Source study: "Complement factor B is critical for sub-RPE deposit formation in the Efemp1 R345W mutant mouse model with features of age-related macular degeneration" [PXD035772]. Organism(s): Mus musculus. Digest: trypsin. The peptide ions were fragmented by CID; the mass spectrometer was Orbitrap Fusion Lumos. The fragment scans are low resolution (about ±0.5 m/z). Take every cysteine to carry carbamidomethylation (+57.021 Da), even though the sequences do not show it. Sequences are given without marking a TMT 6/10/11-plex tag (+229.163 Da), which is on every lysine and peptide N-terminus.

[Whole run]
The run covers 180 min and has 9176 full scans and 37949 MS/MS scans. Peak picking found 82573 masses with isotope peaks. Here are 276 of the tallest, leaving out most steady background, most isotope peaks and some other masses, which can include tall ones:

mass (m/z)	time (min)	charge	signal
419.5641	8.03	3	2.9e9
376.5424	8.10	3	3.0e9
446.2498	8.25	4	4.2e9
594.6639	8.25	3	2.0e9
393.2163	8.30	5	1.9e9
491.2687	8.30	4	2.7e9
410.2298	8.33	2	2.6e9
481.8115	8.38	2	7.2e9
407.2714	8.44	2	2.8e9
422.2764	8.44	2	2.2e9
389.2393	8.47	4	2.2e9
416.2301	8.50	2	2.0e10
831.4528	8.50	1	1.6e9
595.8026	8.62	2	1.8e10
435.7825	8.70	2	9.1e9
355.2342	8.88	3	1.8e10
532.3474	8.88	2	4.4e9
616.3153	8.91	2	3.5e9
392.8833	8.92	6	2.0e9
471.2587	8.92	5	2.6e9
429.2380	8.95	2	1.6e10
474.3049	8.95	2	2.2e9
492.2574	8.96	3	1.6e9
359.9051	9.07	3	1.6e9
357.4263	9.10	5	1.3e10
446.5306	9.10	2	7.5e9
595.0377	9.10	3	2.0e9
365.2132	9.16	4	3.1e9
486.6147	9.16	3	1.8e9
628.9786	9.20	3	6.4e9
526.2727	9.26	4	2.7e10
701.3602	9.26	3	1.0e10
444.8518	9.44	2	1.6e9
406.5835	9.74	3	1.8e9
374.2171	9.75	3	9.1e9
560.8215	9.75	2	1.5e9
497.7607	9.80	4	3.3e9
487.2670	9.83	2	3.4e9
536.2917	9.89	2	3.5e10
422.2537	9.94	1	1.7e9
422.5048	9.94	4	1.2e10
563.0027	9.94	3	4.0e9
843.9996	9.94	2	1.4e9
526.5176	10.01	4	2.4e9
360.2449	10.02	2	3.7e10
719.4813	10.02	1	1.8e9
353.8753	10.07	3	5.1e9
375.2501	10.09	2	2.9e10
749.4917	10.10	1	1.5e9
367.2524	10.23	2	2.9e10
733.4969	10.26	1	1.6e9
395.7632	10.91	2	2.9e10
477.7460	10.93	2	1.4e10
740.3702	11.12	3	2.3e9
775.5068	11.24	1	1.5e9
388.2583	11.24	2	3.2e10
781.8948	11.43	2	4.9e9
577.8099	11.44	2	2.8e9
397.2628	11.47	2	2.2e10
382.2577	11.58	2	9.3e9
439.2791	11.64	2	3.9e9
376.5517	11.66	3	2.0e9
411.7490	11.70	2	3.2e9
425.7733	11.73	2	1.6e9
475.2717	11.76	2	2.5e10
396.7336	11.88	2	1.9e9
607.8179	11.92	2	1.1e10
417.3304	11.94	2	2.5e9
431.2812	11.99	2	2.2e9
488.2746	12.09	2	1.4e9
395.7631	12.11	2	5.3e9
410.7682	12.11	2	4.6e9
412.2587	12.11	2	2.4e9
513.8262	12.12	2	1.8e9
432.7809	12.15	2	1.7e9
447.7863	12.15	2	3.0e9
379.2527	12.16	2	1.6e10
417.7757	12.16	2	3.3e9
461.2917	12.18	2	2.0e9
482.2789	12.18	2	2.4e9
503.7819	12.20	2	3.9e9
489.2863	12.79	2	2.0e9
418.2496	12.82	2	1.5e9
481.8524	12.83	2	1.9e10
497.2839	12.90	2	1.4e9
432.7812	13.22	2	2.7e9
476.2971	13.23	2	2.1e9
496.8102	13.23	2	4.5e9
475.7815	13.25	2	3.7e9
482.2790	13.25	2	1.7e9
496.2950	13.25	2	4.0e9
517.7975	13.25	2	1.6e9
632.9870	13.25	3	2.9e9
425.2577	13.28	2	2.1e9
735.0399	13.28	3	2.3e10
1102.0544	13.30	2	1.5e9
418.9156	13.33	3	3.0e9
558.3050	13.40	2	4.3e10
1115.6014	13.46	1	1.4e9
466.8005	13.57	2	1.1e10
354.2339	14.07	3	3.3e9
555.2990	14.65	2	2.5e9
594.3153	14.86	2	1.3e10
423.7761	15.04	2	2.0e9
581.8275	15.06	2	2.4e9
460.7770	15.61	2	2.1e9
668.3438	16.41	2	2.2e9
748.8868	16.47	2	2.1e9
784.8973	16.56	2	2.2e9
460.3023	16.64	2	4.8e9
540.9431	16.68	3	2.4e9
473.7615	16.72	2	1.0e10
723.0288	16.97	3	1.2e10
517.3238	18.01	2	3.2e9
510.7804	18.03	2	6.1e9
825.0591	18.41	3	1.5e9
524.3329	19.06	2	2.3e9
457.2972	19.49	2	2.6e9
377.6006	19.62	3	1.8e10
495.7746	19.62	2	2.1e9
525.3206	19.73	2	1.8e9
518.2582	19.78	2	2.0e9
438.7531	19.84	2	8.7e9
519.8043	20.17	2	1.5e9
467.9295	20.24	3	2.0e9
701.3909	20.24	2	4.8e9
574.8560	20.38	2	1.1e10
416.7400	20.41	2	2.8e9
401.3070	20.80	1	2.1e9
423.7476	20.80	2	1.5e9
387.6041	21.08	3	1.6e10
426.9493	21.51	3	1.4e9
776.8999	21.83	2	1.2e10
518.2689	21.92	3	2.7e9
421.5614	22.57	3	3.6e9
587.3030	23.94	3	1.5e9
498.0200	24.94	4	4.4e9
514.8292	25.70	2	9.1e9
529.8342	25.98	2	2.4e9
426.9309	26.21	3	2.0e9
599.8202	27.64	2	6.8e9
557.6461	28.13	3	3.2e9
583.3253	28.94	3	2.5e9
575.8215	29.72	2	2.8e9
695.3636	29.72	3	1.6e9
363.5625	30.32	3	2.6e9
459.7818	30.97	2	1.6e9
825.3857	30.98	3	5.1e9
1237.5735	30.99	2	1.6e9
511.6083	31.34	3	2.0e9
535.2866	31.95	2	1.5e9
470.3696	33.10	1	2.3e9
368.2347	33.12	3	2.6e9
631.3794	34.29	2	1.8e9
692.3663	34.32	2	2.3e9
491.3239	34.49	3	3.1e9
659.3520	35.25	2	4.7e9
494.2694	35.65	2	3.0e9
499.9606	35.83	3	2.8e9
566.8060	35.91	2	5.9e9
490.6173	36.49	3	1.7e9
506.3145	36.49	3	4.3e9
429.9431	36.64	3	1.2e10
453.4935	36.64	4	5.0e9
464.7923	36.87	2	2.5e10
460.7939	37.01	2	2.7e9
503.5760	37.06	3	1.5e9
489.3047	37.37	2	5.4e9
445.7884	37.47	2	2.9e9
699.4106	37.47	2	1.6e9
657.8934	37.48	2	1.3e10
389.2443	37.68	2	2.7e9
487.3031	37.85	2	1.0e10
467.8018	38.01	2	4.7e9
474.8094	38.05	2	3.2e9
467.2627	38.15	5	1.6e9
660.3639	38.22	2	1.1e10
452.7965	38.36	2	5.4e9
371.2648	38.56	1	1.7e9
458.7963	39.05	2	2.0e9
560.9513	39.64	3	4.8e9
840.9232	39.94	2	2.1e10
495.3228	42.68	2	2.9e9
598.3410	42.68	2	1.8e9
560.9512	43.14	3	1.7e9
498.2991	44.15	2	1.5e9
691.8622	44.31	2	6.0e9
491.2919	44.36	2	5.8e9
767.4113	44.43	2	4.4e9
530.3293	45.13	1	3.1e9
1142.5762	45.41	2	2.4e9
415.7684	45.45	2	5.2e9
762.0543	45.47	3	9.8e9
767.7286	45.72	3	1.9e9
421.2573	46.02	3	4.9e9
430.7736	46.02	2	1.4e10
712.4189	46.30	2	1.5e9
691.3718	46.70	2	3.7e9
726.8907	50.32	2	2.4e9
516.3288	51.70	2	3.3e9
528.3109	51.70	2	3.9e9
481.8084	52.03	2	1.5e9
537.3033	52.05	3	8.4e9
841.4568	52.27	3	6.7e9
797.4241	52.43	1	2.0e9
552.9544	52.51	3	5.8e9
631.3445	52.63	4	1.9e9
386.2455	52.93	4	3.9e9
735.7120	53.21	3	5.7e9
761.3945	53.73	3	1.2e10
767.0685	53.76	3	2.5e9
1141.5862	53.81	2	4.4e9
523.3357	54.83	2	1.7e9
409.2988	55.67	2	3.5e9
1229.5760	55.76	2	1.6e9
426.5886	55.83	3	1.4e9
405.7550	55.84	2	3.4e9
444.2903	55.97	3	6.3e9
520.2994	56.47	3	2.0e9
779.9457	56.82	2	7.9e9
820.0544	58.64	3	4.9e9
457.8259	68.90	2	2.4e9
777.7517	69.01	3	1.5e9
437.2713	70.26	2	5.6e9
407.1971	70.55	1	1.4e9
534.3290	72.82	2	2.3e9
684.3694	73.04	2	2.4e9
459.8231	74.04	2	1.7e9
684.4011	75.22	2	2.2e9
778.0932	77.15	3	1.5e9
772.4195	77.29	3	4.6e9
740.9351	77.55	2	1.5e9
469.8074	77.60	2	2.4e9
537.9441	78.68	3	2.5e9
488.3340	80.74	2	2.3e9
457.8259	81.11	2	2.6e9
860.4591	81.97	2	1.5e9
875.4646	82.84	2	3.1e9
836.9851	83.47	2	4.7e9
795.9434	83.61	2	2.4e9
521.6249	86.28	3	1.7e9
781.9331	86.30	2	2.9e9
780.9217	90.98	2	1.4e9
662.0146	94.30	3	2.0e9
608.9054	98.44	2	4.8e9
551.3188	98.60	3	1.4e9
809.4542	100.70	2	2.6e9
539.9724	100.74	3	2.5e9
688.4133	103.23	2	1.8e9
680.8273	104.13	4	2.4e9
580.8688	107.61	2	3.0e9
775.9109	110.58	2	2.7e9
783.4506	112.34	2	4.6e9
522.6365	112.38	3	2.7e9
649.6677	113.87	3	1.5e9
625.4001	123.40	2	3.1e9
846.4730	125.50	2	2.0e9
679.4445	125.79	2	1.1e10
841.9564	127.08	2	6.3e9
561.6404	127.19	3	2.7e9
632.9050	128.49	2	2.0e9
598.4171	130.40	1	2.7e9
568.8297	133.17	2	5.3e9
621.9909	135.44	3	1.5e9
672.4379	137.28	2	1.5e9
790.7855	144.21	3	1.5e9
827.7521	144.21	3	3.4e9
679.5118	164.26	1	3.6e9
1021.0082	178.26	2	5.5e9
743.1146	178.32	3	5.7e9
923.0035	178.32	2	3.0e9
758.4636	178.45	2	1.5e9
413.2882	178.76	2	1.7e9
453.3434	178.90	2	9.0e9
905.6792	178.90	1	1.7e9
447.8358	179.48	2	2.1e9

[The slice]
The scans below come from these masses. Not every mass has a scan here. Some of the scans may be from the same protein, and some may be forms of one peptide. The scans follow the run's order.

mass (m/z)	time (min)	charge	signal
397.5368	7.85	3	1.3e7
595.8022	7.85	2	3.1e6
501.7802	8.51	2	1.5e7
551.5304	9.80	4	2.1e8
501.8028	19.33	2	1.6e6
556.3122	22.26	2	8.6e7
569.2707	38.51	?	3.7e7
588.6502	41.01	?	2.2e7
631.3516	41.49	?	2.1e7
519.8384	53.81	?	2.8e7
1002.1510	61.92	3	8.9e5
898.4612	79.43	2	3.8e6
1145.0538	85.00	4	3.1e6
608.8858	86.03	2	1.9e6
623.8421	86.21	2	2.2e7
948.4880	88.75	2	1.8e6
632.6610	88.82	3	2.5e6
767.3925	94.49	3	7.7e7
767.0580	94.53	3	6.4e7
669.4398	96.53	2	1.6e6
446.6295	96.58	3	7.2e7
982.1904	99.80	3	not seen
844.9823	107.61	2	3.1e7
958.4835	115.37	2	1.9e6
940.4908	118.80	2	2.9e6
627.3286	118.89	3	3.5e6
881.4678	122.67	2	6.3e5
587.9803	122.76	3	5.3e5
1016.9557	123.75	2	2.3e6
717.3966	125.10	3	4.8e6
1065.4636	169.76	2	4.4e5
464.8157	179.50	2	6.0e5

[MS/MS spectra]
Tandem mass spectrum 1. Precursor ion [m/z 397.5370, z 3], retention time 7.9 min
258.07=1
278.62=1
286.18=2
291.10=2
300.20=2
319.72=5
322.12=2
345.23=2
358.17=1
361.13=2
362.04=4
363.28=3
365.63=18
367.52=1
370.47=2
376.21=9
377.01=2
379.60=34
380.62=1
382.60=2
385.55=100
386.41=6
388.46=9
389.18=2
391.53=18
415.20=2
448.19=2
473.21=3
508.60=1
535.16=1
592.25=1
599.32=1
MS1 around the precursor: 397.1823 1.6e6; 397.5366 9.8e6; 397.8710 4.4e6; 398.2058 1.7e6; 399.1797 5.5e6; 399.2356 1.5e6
Marked peaks: 448.19 y4, 388.46 y8++, 415.20 b2 +QG, 379.60 y8-H2O++, 319.72 b5-H2O++, 391.53 prec-H2O+++
Peptide candidates:
#1 QGPSGSSGER (99%)
From: Collagen alpha-1(I) chain (Col1a1, P11087)

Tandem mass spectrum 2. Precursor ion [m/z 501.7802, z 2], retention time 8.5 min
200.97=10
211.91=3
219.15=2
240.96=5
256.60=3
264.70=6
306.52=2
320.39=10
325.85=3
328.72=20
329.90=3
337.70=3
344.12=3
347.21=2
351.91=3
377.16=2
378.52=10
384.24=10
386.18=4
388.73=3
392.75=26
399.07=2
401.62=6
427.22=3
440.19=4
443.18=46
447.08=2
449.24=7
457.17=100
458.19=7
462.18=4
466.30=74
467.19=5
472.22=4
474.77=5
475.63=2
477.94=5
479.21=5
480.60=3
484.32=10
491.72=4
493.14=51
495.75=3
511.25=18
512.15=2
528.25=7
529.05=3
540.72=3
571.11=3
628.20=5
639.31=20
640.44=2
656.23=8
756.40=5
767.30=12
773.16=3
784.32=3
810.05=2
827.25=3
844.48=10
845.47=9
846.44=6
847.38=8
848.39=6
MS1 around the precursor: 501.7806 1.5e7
Marked peaks: 219.15 y2 +EA, 347.21 y3 +Q, 386.18 b1 +R, 457.17 b2 +A, 656.23 b4 +AQ, 328.72 b4++, 784.32 b5 +Q, 392.75 b5++, 200.97 y2-H2O, 440.19 b2-NH3, 511.25 b3-NH3, 639.31 b4-NH3, 767.30 b5-NH3, 493.14 prec-H2O++, 512.15 b3-NH3 iso1, 640.44 b4-NH3 iso1
Peptide candidates:
#1 RAAQQEA (90%)
From: Calcium-binding protein 39 (Cab39, Q06138)

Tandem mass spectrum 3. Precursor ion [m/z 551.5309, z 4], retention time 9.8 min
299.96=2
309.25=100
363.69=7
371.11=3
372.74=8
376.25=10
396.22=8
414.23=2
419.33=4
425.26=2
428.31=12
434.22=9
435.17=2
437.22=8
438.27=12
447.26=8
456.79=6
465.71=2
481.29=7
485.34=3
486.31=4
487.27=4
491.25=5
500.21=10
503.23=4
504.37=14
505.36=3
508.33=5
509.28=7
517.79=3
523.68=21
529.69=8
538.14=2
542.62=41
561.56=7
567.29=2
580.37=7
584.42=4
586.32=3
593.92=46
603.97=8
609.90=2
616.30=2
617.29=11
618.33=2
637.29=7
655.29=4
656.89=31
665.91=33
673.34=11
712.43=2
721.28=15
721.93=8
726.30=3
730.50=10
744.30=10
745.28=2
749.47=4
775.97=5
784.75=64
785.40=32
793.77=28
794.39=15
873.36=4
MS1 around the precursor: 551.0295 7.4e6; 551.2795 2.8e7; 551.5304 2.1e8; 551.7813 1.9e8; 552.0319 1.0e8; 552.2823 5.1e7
Marked peaks: 376.25 y1 +K, 447.26 y2 +A, 504.37 y3 +G, 617.29 y4 +P(ox), 309.25 y4++, 593.92 y10++, 637.29 y11++ +S, 665.91 y12++ +G, 730.50 y13++ +E, 503.23 b3 +EGS, 616.30 b4 +P(ox), 673.34 b5 +G, 744.30 b6 +A, 873.36 b7 +E, 793.77 b15++, 486.31 y3-H2O, 656.89 y12-H2O++, 655.29 b5-H2O, 726.30 b6-H2O, 500.21 b9-H2O++, 505.36 y3 iso1, 618.33 y4 iso1, 745.28 b6 iso1
Peptide candidates:
#1 EGSP(ox)GAEGSP(ox)GRDGAP(ox)GAK (75%)
#2 another sequence or form (25%)
From: Collagen alpha-1(I) chain (Col1a1, P11087), if the peptide is right

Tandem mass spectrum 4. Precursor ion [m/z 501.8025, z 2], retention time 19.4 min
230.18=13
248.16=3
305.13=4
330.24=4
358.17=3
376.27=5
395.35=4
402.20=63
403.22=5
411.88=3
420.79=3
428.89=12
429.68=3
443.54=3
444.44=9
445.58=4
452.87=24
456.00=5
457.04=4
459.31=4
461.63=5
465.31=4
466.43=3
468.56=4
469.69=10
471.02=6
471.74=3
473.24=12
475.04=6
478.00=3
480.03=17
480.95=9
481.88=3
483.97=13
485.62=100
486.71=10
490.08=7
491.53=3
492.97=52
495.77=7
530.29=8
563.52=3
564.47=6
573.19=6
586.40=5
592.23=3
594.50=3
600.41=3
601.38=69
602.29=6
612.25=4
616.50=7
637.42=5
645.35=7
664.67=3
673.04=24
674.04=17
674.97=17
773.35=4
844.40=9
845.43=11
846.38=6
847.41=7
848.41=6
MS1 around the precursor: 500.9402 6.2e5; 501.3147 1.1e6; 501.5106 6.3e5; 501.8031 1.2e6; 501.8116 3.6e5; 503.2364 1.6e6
Marked peaks: 530.29 y4, 601.38 y5 +A, 473.24 b3 +TAA, 402.20 y3 or b2, 492.97 prec-H2O++, 602.29 y5 iso1
Peptide candidates:
#1 TAAQARR (40%)
#2 ATAAQRR (25%)
#3 another sequence or form (35%)
More than one sequence is compatible with the scan.
From: Heterogeneous nuclear ribonucleoprotein Q (Syncrip, Q7TMK9), if the peptide is right

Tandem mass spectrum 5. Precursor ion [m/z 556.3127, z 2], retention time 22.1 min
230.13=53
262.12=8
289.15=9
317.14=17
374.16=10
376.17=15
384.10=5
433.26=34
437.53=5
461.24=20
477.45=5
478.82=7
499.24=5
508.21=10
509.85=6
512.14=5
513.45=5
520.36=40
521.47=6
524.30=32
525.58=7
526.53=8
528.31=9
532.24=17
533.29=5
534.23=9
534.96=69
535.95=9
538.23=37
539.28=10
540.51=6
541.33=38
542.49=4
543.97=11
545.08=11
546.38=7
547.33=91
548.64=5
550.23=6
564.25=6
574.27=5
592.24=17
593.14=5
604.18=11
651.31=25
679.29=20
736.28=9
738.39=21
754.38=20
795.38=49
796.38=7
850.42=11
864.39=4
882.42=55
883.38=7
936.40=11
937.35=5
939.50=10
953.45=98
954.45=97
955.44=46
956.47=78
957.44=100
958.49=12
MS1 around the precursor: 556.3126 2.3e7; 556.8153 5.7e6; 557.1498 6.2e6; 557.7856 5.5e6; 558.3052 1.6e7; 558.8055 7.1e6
Marked peaks: 376.17 y1 +K, 520.36 y3 +SG, 651.31 y4 +M, 738.39 y5 +S, 795.38 y6 +G, 317.14 b1 +S, 374.16 b2 +G, 461.24 b3 +S, 592.24 b4 +M, 679.29 b5 +S, 736.28 b6 +G, 574.27 b4-H2O, 289.15 a1, 564.25 a4, 433.26 y2 or a3, 547.33 prec-H2O++, 521.47 y3 iso1, 593.14 b4 iso1, 796.38 y6 iso1
Peptide candidates:
#1 SGSMSGK (99%)
From: Inter alpha-trypsin inhibitor, heavy chain 4 (Itih4, A6X935)

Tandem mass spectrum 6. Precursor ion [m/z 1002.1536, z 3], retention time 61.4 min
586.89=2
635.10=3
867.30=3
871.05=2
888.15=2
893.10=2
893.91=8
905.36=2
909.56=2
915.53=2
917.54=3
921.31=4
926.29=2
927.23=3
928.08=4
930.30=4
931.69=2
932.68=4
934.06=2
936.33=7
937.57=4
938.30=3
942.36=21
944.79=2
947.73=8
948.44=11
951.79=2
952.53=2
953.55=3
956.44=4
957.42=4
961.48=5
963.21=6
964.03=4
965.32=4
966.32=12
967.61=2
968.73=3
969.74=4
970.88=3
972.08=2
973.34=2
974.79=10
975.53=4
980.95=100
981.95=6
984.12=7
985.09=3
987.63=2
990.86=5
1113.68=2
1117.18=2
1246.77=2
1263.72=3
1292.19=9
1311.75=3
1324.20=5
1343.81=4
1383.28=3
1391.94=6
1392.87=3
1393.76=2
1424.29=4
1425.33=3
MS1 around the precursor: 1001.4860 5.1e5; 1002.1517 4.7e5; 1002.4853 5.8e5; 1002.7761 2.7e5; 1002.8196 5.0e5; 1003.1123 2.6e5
Marked peaks: nothing assigned
Peptide candidates: no peptide assigned

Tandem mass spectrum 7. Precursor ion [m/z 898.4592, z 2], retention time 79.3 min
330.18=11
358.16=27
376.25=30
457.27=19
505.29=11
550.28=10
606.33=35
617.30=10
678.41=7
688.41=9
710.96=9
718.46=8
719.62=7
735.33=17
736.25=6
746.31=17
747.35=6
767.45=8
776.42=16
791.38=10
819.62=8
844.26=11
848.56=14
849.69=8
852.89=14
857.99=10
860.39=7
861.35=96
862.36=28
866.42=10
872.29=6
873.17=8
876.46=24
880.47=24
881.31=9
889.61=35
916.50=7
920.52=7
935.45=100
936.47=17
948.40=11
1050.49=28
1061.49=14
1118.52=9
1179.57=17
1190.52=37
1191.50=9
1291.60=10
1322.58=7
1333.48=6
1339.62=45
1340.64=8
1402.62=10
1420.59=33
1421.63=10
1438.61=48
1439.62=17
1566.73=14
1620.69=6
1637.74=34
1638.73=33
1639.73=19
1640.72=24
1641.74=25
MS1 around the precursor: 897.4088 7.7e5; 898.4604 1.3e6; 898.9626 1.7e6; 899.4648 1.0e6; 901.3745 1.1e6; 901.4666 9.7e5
Marked peaks: 376.25 y1 +K, 505.29 y2 +E, 606.33 y3 +T, 735.33 y4 +E, 848.56 y5 +L, 935.45 y6 +S, 1050.49 y7 +D, 1179.57 y8 +E, 1339.62 y9 +C, 1438.61 y10 +V, 358.16 b1 +Q, 457.27 b2 +V, 617.30 b3 +C, 746.31 b4 +E, 861.35 b5 +D, 948.40 b6 +S, 1061.49 b7 +L, 1190.52 b8 +E, 1291.60 b9 +T, 1420.59 b10 +E, 1322.58 y9-NH3, 844.26 b5-NH3, 1402.62 b10-H2O, 330.18 a1, 920.52 a6, 889.61 prec-H2O++, 736.25 y4 iso1, 747.35 b4 iso1, 849.69 y5 iso1, 862.36 b5 iso1, 936.47 y6 iso1, 1191.50 b8 iso1, 1340.64 y9 iso1, 1439.62 y10 iso1
Peptide candidates:
#1 QVCEDSLETEK (99%)
From: Target of EGR1 protein 1 (Toe1, Q9D2E2)

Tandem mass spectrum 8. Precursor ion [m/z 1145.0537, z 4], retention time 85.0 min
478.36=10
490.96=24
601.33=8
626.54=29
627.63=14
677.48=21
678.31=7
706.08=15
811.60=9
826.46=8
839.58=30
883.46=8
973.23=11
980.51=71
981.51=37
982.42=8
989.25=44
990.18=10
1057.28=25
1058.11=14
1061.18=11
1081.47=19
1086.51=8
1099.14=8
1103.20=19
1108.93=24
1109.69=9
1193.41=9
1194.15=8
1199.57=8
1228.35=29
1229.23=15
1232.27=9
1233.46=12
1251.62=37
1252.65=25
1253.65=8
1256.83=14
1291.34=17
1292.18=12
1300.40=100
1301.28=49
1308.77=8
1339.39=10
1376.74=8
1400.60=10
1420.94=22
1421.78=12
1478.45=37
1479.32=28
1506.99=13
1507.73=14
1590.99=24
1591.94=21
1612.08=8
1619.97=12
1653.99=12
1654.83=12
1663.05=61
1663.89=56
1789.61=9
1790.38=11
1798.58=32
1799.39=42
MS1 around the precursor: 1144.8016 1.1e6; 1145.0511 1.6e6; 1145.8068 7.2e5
Marked peaks: nothing assigned
Peptide candidates: no confident match

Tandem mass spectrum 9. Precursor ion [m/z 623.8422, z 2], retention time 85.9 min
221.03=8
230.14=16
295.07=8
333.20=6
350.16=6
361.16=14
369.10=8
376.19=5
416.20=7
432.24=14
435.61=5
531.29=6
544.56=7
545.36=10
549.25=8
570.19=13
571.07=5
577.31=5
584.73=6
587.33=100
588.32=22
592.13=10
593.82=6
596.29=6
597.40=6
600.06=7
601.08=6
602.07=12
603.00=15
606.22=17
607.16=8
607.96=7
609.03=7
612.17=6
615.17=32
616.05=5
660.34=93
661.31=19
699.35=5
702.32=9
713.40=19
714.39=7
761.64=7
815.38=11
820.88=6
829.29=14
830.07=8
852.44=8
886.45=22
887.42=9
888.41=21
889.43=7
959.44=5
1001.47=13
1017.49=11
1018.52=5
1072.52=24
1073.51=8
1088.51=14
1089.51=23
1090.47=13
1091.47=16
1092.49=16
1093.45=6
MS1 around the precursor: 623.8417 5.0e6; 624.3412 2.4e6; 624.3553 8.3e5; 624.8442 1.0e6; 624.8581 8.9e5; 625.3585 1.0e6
Marked peaks: 416.20 y4, 587.33 y6 +NG, 702.32 y7 +D, 815.38 y8 +L, 886.45 y9 +A, 361.16 b1 +M, 432.24 b2 +A, 545.36 b3 +L, 660.34 b4 +D, 888.41 b7 +NGG, 1001.47 b8 +L, 1072.52 b9 +A, 333.20 a1, 615.17 prec-H2O++, 588.32 y6 iso1, 661.31 b4 iso1, 887.42 y9 iso1, 889.43 b7 iso1, 1073.51 b9 iso1
Peptide candidates:
#1 MALDNGGLAR (99%)
From: Inter alpha-trypsin inhibitor, heavy chain 4 (Itih4, A6X935)

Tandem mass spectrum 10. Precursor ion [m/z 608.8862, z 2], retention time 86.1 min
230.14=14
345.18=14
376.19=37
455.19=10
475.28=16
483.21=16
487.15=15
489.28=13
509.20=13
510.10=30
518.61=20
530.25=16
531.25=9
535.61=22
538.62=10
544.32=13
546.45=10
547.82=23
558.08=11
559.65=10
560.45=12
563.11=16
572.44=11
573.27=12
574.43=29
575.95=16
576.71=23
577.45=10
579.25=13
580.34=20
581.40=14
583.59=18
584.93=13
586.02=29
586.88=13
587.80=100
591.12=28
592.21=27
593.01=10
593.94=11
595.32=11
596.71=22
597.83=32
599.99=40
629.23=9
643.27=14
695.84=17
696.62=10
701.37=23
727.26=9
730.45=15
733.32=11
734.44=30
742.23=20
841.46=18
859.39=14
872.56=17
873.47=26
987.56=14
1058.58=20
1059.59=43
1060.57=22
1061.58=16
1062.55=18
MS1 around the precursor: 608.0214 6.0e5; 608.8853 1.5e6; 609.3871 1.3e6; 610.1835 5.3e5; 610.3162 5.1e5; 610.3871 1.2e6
Marked peaks: 376.19 y1 +K, 475.28 y2 +V, 574.43 y3 +V, 872.56 y6 +ANI, 345.18 b1 +D, 530.25 b3 +AN, 643.27 b4 +I, 742.23 b5 +V, 841.46 b6 +V, 599.99 prec-H2O++
Peptide candidates:
#1 DANIVVK (90%)
From: Ligand-dependent nuclear receptor-interacting factor 1 (Lrif1, Q8CDD9)

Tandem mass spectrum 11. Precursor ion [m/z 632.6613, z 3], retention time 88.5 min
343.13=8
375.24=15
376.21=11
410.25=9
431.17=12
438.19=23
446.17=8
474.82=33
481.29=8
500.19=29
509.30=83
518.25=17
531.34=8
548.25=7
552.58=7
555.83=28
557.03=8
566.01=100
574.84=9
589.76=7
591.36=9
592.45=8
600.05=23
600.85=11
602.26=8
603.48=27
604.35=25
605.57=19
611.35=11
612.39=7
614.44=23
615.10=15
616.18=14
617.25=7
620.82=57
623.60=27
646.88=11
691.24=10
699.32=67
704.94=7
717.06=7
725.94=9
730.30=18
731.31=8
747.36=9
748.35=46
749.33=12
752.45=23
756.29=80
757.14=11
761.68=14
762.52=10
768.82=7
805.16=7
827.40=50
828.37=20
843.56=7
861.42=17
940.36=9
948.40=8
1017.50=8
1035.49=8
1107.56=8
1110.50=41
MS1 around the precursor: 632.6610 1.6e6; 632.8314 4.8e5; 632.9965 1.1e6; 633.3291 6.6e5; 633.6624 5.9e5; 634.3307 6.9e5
Marked peaks: 375.24 y3 +SLR, 446.17 y4 +A, 604.35 y6 +GT, 691.24 y7 +S, 748.35 y8 +G, 474.82 y10++ +SL, 518.25 y11++ +S, 747.36 b4, 574.84 b8++, 603.48 b9++ +G, 646.88 b10++ +S, 725.94 b12++ +GT, 761.68 b13++ +A, 805.16 b14++ +S, 730.30 b4-NH3, 566.01 b8-H2O++, 717.06 b12-H2O++, 752.45 b13-H2O++, 431.17 y9++ or b5++, 861.42 b5 or y9, 948.40 b6 or y10, 731.31 b4-NH3 iso1, 749.33 y8 iso1
Peptide candidates:
#1 EQLM(ox)NSSLGSGTASLR (99%)
From: Disks large homolog 4 (Dlg4, Q62108)

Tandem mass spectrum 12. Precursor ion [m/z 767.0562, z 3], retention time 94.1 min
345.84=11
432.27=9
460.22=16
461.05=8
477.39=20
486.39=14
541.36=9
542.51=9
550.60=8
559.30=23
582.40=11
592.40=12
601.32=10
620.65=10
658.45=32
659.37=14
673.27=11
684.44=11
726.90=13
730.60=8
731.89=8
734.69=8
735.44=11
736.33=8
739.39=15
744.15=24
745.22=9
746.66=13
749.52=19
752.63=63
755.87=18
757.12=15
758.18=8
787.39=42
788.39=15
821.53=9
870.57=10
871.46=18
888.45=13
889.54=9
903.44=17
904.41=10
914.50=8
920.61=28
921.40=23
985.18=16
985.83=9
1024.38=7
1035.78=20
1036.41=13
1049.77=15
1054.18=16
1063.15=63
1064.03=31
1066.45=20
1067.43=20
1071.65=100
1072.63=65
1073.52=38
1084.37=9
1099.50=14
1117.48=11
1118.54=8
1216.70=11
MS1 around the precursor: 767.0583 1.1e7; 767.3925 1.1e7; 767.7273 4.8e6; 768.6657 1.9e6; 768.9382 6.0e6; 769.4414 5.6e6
Marked peaks: 432.27 y3 +TRR, 345.84 y5++ +EE, 757.12 y12++, 821.53 y13++ +E, 920.61 y15++ +VV, 460.22 b2 +TE, 658.45 b4 +VV, 787.39 b5 +E, 888.45 b6 +T, 1117.48 b8 +TQ, 1216.70 b9 +V, 1063.15 b16++, 673.27 y5-NH3, 903.44 y7-NH3, 1066.45 y8-NH3, 731.89 b11-H2O++, 1054.18 b16-H2O++, 559.30 b3 or b8++, 985.18 y16++ or b15++, 659.37 b4 iso1, 788.39 b5 iso1, 889.54 b6 iso1, 904.41 y7-NH3 iso1, 1118.54 b8 iso1
Peptide candidates:
#1 TEVVETTQVYTEEETRR (99%)
From: Plectin (Plec, Q9QXS1)

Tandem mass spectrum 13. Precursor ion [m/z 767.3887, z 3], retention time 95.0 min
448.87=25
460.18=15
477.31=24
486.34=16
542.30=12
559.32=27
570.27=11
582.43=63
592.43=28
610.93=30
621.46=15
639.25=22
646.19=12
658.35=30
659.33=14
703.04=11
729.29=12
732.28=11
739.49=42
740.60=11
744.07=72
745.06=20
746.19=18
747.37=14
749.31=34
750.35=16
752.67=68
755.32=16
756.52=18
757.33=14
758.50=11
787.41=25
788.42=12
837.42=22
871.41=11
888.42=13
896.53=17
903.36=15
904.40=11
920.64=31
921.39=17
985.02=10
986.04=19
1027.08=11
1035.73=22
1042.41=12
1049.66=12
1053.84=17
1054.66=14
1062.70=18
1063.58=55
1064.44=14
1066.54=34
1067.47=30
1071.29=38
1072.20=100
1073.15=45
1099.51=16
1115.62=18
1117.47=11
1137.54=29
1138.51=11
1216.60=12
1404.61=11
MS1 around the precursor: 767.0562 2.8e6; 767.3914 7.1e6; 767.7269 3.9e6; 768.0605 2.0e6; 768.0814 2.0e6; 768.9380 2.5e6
Marked peaks: nothing assigned
Peptide candidates: unidentified

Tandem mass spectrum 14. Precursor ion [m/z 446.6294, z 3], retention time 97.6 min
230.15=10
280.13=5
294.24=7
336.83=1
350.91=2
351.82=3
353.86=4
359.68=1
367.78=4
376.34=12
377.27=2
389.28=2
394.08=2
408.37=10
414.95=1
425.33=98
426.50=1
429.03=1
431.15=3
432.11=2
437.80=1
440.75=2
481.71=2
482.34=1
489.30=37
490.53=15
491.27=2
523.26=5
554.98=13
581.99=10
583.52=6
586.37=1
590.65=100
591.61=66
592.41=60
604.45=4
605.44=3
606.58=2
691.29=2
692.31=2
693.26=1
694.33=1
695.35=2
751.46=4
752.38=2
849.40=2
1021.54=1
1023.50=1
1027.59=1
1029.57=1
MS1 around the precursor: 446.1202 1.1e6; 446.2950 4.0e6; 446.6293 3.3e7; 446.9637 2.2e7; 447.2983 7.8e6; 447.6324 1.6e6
Marked peaks: 376.34 y1 +K, 489.30 y2 +L, 408.37 y5++ +NIV, 523.26 b2 +RH, 849.40 b5 +NIV, 425.33 b5++, 481.71 b6++ +L, 440.75 prec-H2O+++, 377.27 y1 iso1
Peptide candidates:
#1 RHNIVLK (85%)
#2 another sequence or form (15%)
From: BDNF/NT-3 growth factors receptor (Ntrk2, P15209)

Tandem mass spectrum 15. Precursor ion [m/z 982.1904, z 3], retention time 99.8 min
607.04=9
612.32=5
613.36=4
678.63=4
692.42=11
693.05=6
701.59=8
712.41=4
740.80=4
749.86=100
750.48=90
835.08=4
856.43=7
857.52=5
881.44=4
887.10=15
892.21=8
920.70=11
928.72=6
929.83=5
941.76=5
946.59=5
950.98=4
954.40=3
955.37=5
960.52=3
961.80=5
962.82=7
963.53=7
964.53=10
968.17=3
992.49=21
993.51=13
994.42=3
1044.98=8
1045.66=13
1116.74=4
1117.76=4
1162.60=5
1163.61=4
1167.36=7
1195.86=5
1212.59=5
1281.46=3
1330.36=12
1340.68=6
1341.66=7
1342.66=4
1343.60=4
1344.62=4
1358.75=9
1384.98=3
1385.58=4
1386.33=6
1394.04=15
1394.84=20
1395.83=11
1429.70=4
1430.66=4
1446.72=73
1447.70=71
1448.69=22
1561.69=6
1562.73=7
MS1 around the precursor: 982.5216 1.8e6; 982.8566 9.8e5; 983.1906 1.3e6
Marked peaks: 612.32 y6, 992.49 y10, 1162.60 y12 +GL, 1446.72 y15 +GLN, 1561.69 y16 +D, 1044.98 y19++ +P(ox)GK, 887.10 y26+++, 712.41 b6, 856.43 b8 +GS, 692.42 b11++ +P(ox)GK, 749.86 b12++ +D, 835.08 b14++ +GL, 892.21 b15++ +N, 920.70 b16++ +G, 857.52 b8 iso1, 993.51 y10 iso1, 1163.61 y12 iso1, 1447.70 y15 iso1
Peptide candidates:
#1 GPP(ox)GSAGSP(ox)GKDGLNGLP(ox)GPIGPP(ox)GP(ox)R (30%)
#2 GPP(ox)GSAGSP(ox)GKDGLNGLP(ox)GPIGP(ox)P(ox)GPR (30%)
#3 another sequence or form (40%)
The fragments leave the site open.
From: Collagen alpha-1(I) chain (Col1a1, P11087), if the peptide is right

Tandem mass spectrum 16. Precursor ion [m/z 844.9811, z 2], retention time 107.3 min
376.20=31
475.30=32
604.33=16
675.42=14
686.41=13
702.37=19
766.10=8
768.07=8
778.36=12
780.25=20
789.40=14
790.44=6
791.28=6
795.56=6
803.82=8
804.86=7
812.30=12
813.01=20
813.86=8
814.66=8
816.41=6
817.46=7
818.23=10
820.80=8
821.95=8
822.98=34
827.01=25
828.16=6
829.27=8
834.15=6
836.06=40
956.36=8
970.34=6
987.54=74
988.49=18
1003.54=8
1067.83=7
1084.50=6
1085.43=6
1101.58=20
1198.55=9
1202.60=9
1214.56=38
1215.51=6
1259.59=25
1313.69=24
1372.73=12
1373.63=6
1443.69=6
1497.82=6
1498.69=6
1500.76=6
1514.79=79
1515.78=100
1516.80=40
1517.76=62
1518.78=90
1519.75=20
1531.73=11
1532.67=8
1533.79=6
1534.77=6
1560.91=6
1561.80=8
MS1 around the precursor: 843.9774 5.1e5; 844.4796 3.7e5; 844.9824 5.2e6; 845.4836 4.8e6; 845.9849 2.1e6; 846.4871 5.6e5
Marked peaks: nothing assigned
Peptide candidates: unassigned

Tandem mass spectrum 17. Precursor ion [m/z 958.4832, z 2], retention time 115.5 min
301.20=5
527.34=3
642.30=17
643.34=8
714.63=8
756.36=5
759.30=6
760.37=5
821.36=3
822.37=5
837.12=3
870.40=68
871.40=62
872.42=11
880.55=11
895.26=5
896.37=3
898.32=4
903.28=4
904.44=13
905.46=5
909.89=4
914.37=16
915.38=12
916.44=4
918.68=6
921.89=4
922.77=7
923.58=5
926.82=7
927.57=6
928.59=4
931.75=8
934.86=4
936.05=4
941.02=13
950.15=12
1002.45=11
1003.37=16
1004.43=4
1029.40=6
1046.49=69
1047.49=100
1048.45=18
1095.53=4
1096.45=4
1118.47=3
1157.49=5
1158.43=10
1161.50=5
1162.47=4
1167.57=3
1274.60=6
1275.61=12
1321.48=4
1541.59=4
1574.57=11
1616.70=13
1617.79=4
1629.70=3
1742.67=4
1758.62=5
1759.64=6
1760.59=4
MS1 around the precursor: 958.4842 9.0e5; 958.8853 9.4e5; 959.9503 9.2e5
Marked peaks: 821.36 y7, 1046.49 y9 +PQ, 1161.50 y10 +D, 1274.60 y11 +I, 301.20 b1 +A, 527.34 b3 +PE, 642.30 b4 +D, 870.40 b6 +ID, 1095.53 b8 +PQ, 1029.40 y9-NH3, 643.34 b4 iso1, 1162.47 y10 iso1
Peptide candidates:
#1 APEDIDPQPGSYEIR (90%)
From: Heme-binding protein 2 (Hebp2, Q9WU63)

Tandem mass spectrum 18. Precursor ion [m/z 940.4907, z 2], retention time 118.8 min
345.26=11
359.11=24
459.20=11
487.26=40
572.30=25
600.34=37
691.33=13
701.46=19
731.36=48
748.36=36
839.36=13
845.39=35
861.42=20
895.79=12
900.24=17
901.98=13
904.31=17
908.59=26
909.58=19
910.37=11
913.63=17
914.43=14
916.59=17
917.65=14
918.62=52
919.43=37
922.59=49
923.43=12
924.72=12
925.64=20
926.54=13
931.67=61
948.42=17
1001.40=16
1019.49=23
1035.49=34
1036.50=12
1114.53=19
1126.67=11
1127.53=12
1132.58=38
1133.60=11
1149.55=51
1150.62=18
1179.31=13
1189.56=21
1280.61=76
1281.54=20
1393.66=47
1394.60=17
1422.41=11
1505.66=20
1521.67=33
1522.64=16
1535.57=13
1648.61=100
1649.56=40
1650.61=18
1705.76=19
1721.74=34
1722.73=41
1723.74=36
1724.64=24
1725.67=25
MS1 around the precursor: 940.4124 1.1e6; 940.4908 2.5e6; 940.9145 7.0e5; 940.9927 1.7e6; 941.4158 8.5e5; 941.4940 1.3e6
Relative to scan 11, the neutral mass is about 16.00 Da lighter. Recurring here: that scan's y7 and y8. Shifted by that mass: scan 11's b4 to 731.36.
Marked peaks: 691.33 y7, 748.36 y8 +G, 861.42 y9 +L, 948.42 y10 +S, 1035.49 y11 +S, 1149.55 y12 +N, 1280.61 y13 +M, 1393.66 y14 +L, 1521.67 y15 +Q, 359.11 b1 +E, 487.26 b2 +Q, 600.34 b3 +L, 731.36 b4 +M, 845.39 b5 +N, 1019.49 b7 +SS, 1132.58 b8 +L, 1189.56 b9 +G, 1505.66 b13, 1705.76 b15 +SL, 1001.40 b7-H2O, 1114.53 b8-H2O, 459.20 a2, 572.30 a3, 931.67 prec-H2O++, 1036.50 y11 iso1, 1133.60 b8 iso1, 1150.62 y12 iso1, 1281.54 y13 iso1, 1394.60 y14 iso1, 1522.64 y15 iso1
Peptide candidates:
#1 EQLMNSSLGSGTASLR (99%)
From: Disks large homolog 4 (Dlg4, Q62108)

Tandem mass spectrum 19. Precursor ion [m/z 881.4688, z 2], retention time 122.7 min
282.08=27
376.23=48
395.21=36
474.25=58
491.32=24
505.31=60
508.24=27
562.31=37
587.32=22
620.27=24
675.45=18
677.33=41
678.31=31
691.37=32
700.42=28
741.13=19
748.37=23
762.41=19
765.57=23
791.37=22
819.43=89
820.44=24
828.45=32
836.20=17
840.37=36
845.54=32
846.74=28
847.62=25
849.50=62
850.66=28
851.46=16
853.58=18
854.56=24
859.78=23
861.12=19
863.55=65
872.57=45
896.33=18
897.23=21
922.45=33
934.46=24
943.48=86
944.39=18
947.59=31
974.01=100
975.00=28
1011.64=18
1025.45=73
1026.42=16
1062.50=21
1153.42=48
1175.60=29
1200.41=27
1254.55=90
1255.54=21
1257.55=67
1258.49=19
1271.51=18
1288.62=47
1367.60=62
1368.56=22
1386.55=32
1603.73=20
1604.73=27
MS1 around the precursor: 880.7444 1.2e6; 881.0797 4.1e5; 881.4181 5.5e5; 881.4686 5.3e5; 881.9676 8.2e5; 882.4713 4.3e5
Marked peaks: 376.23 y1 +K, 505.31 y2 +E, 620.27 y3 +D, 748.37 y4 +Q, 819.43 y5 +A, 934.46 y6 +D, 1062.50 y7 +Q, 1175.60 y8 +L, 1288.62 y9 +L, 474.25 b2 +ED, 587.32 b3 +L, 700.42 b4 +L, 828.45 b5 +Q, 943.48 b6 +D, 1257.55 b9 +AQD, 1386.55 b10 +E, 872.57 prec-H2O++, 820.44 y5 iso1, 944.39 b6 iso1, 1258.49 b9 iso1
Peptide candidates:
#1 EDLLQDAQDEK (99%)
From: Plectin (Plec, Q9QXS1)

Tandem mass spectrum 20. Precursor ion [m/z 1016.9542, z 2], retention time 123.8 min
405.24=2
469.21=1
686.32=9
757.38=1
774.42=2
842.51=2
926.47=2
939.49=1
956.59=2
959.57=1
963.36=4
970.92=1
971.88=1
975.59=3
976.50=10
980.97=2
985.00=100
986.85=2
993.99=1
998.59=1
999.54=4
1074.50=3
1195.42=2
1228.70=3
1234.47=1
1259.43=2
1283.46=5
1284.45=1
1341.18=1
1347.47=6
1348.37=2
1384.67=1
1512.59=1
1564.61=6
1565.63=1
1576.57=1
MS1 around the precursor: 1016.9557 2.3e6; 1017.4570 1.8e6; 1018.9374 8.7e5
Marked peaks: 469.21 y3 +M(ox)FR, 1347.47 y10, 686.32 b4, 757.38 b5 +A, 975.59 b6 +W(diox), 1074.50 b7 +V, 1564.61 b11, 1259.43 y9-NH3, 1348.37 y10 iso1, 1565.63 b11 iso1
Peptide candidates:
#1 NINDAW(diox)VCTNDM(ox)FR (40%)
#2 another sequence or form (60%)
From: Nuclear transport factor 2 (Nutf2, P61971), if the peptide is right

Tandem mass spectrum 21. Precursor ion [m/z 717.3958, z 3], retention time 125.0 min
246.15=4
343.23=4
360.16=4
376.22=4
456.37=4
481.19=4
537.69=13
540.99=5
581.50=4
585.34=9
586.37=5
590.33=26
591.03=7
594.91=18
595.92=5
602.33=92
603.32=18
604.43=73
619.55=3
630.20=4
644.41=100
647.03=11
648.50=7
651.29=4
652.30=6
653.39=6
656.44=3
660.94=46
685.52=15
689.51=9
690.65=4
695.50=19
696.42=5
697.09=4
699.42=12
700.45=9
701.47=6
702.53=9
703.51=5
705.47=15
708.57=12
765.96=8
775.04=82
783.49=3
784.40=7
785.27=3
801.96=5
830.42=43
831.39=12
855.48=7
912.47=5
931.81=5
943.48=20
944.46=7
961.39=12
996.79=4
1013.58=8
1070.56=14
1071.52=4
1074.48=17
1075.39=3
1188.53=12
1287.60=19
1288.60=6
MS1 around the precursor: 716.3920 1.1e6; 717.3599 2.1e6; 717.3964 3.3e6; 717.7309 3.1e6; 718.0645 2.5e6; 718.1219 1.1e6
Marked peaks: 246.15 y2 +AR, 602.33 y6, 830.42 y8 +ID, 943.48 y9 +I, 540.99 y10++ +H, 648.50 y13++ +GTG, 783.49 y16++ +AQA, 343.23 b1 +L, 456.37 b2 +L, 585.34 b3 +E, 656.44 b4 +A, 784.40 b5 +Q, 855.48 b6 +A, 912.47 b7 +G, 1013.58 b8 +T, 1070.56 b9 +G, 604.43 b10++ +H, 660.94 b11++ +I, 775.04 b13++ +ID, 699.42 y7-H2O, 708.57 b12-H2O++, 603.32 y6 iso1, 785.27 b5 iso1, 831.39 y8 iso1, 944.46 y9 iso1, 1071.52 b9 iso1
Peptide candidates:
#1 LLEAQAGTGHIIDPATSAR (99%)
From: Plectin (Plec, Q9QXS1)

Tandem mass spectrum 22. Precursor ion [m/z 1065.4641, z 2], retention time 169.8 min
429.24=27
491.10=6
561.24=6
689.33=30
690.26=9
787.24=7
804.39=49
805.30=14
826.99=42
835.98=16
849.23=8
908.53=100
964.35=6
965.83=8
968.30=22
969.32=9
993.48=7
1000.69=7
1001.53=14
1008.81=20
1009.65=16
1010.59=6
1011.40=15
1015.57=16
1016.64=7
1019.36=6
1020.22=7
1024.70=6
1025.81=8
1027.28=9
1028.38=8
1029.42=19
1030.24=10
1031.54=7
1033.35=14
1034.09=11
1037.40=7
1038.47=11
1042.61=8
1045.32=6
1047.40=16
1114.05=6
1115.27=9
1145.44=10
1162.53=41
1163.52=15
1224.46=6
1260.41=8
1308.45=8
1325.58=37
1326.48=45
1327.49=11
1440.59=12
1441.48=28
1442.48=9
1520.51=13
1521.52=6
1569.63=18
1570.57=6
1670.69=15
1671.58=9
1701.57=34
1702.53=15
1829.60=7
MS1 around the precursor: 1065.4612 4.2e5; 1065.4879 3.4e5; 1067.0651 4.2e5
Marked peaks: 561.24 y4, 968.30 y7 +YDE, 1115.27 y8 +F, 1326.48 y10 +PN, 1441.48 y11 +D, 1701.57 y13 +PY, 1829.60 y14 +Q, 429.24 b2 +AQ, 689.33 b4 +PY, 804.39 b5 +D, 1015.57 b7 +PN, 1162.53 b8 +F, 1325.58 b9 +Y, 1440.59 b10 +D, 1569.63 b11 +E, 1670.69 b12 +T, 1308.45 y10-H2O, 1145.44 b8-NH3, 969.32 y7 iso1, 1016.64 b7 iso1, 1163.52 b8 iso1, 1327.49 y10 iso1, 1442.48 y11 iso1, 1570.57 b11 iso1, 1671.58 b12 iso1, 1702.53 y13 iso1
Peptide candidates:
#1 AQPYDPNFYDETYDY (99%)
From: Heterogeneous nuclear ribonucleoprotein K (Hnrnpk, P61979)

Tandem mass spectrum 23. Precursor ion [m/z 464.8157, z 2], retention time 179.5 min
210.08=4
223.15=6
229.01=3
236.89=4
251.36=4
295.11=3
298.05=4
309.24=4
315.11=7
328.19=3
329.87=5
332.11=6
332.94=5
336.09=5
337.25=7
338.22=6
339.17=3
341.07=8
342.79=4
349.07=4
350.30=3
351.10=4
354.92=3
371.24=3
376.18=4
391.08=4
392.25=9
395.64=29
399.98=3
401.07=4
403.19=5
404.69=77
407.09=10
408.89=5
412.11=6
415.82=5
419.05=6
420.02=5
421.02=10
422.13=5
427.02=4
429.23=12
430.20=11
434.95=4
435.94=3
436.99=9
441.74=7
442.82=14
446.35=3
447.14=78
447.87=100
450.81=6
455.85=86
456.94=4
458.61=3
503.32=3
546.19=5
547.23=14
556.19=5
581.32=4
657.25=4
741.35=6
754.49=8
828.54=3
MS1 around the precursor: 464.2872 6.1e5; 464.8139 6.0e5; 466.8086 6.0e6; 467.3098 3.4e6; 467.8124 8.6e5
Marked peaks: nothing assigned
Peptide candidates: unassigned

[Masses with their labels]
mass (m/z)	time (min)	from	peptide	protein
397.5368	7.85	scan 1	QGPSGSSGER	Col1a1
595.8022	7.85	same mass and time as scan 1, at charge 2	QGPSGSSGER	Col1a1
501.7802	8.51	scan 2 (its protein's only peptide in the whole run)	RAAQQEA	Cab39 (rests on one peptide)
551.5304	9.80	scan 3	EGSP(ox)GAEGSP(ox)GRDGAP(ox)GAK (uncertain)	Col1a1, if the peptide is right
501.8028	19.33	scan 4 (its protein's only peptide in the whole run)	TAAQARR (only a guess)	Syncrip, if the peptide is right (rests on one peptide)
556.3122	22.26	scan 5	SGSMSGK	Itih4
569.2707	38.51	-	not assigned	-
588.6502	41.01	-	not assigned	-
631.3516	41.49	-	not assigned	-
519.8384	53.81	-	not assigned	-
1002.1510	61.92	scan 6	not assigned	-
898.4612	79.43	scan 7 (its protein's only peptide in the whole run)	QVCEDSLETEK	Toe1 (rests on one peptide)
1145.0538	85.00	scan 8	not assigned	-
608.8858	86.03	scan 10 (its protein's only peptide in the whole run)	DANIVVK	Lrif1 (rests on one peptide)
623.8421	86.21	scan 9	MALDNGGLAR	Itih4
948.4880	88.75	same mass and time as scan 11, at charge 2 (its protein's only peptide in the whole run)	EQLM(ox)NSSLGSGTASLR	Dlg4 (rests on one peptide)
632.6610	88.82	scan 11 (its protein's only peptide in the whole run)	EQLM(ox)NSSLGSGTASLR	Dlg4 (rests on one peptide)
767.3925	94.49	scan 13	not assigned	-
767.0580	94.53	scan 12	TEVVETTQVYTEEETRR	Plec
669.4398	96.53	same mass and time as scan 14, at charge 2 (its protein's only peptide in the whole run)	RHNIVLK	Ntrk2 (rests on one peptide)
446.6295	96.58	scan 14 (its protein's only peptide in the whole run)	RHNIVLK	Ntrk2 (rests on one peptide)
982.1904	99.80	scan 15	GPP(ox)GSAGSP(ox)GKDGLNGLP(ox)GPIGPP(ox)GP(ox)R (only a guess)	Col1a1, if the peptide is right
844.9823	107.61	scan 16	not assigned	-
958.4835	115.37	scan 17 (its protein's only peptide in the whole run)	APEDIDPQPGSYEIR	Hebp2 (rests on one peptide)
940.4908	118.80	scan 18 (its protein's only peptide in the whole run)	EQLMNSSLGSGTASLR	Dlg4 (rests on one peptide)
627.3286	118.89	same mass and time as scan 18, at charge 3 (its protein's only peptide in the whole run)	EQLMNSSLGSGTASLR	Dlg4 (rests on one peptide)
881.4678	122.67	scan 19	EDLLQDAQDEK	Plec
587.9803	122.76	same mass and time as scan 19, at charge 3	EDLLQDAQDEK	Plec
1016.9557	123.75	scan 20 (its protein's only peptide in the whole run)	NINDAW(diox)VCTNDM(ox)FR (only a guess)	Nutf2, if the peptide is right (rests on one peptide)
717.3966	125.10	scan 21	LLEAQAGTGHIIDPATSAR	Plec
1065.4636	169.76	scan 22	AQPYDPNFYDETYDY	Hnrnpk
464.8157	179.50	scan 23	not assigned	-

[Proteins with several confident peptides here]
- Scans 5 and 9: 2 peptides of Inter alpha-trypsin inhibitor, heavy chain 4 (Itih4, A6X935). These scans cover residues 282-288 and 429-438 of its 942 residues.
- Scans 12, 19 and 21: 3 peptides of Plectin (Plec, Q9QXS1). These scans cover residues 906-916, 3201-3219 and 3693-3709 of its 4691 residues.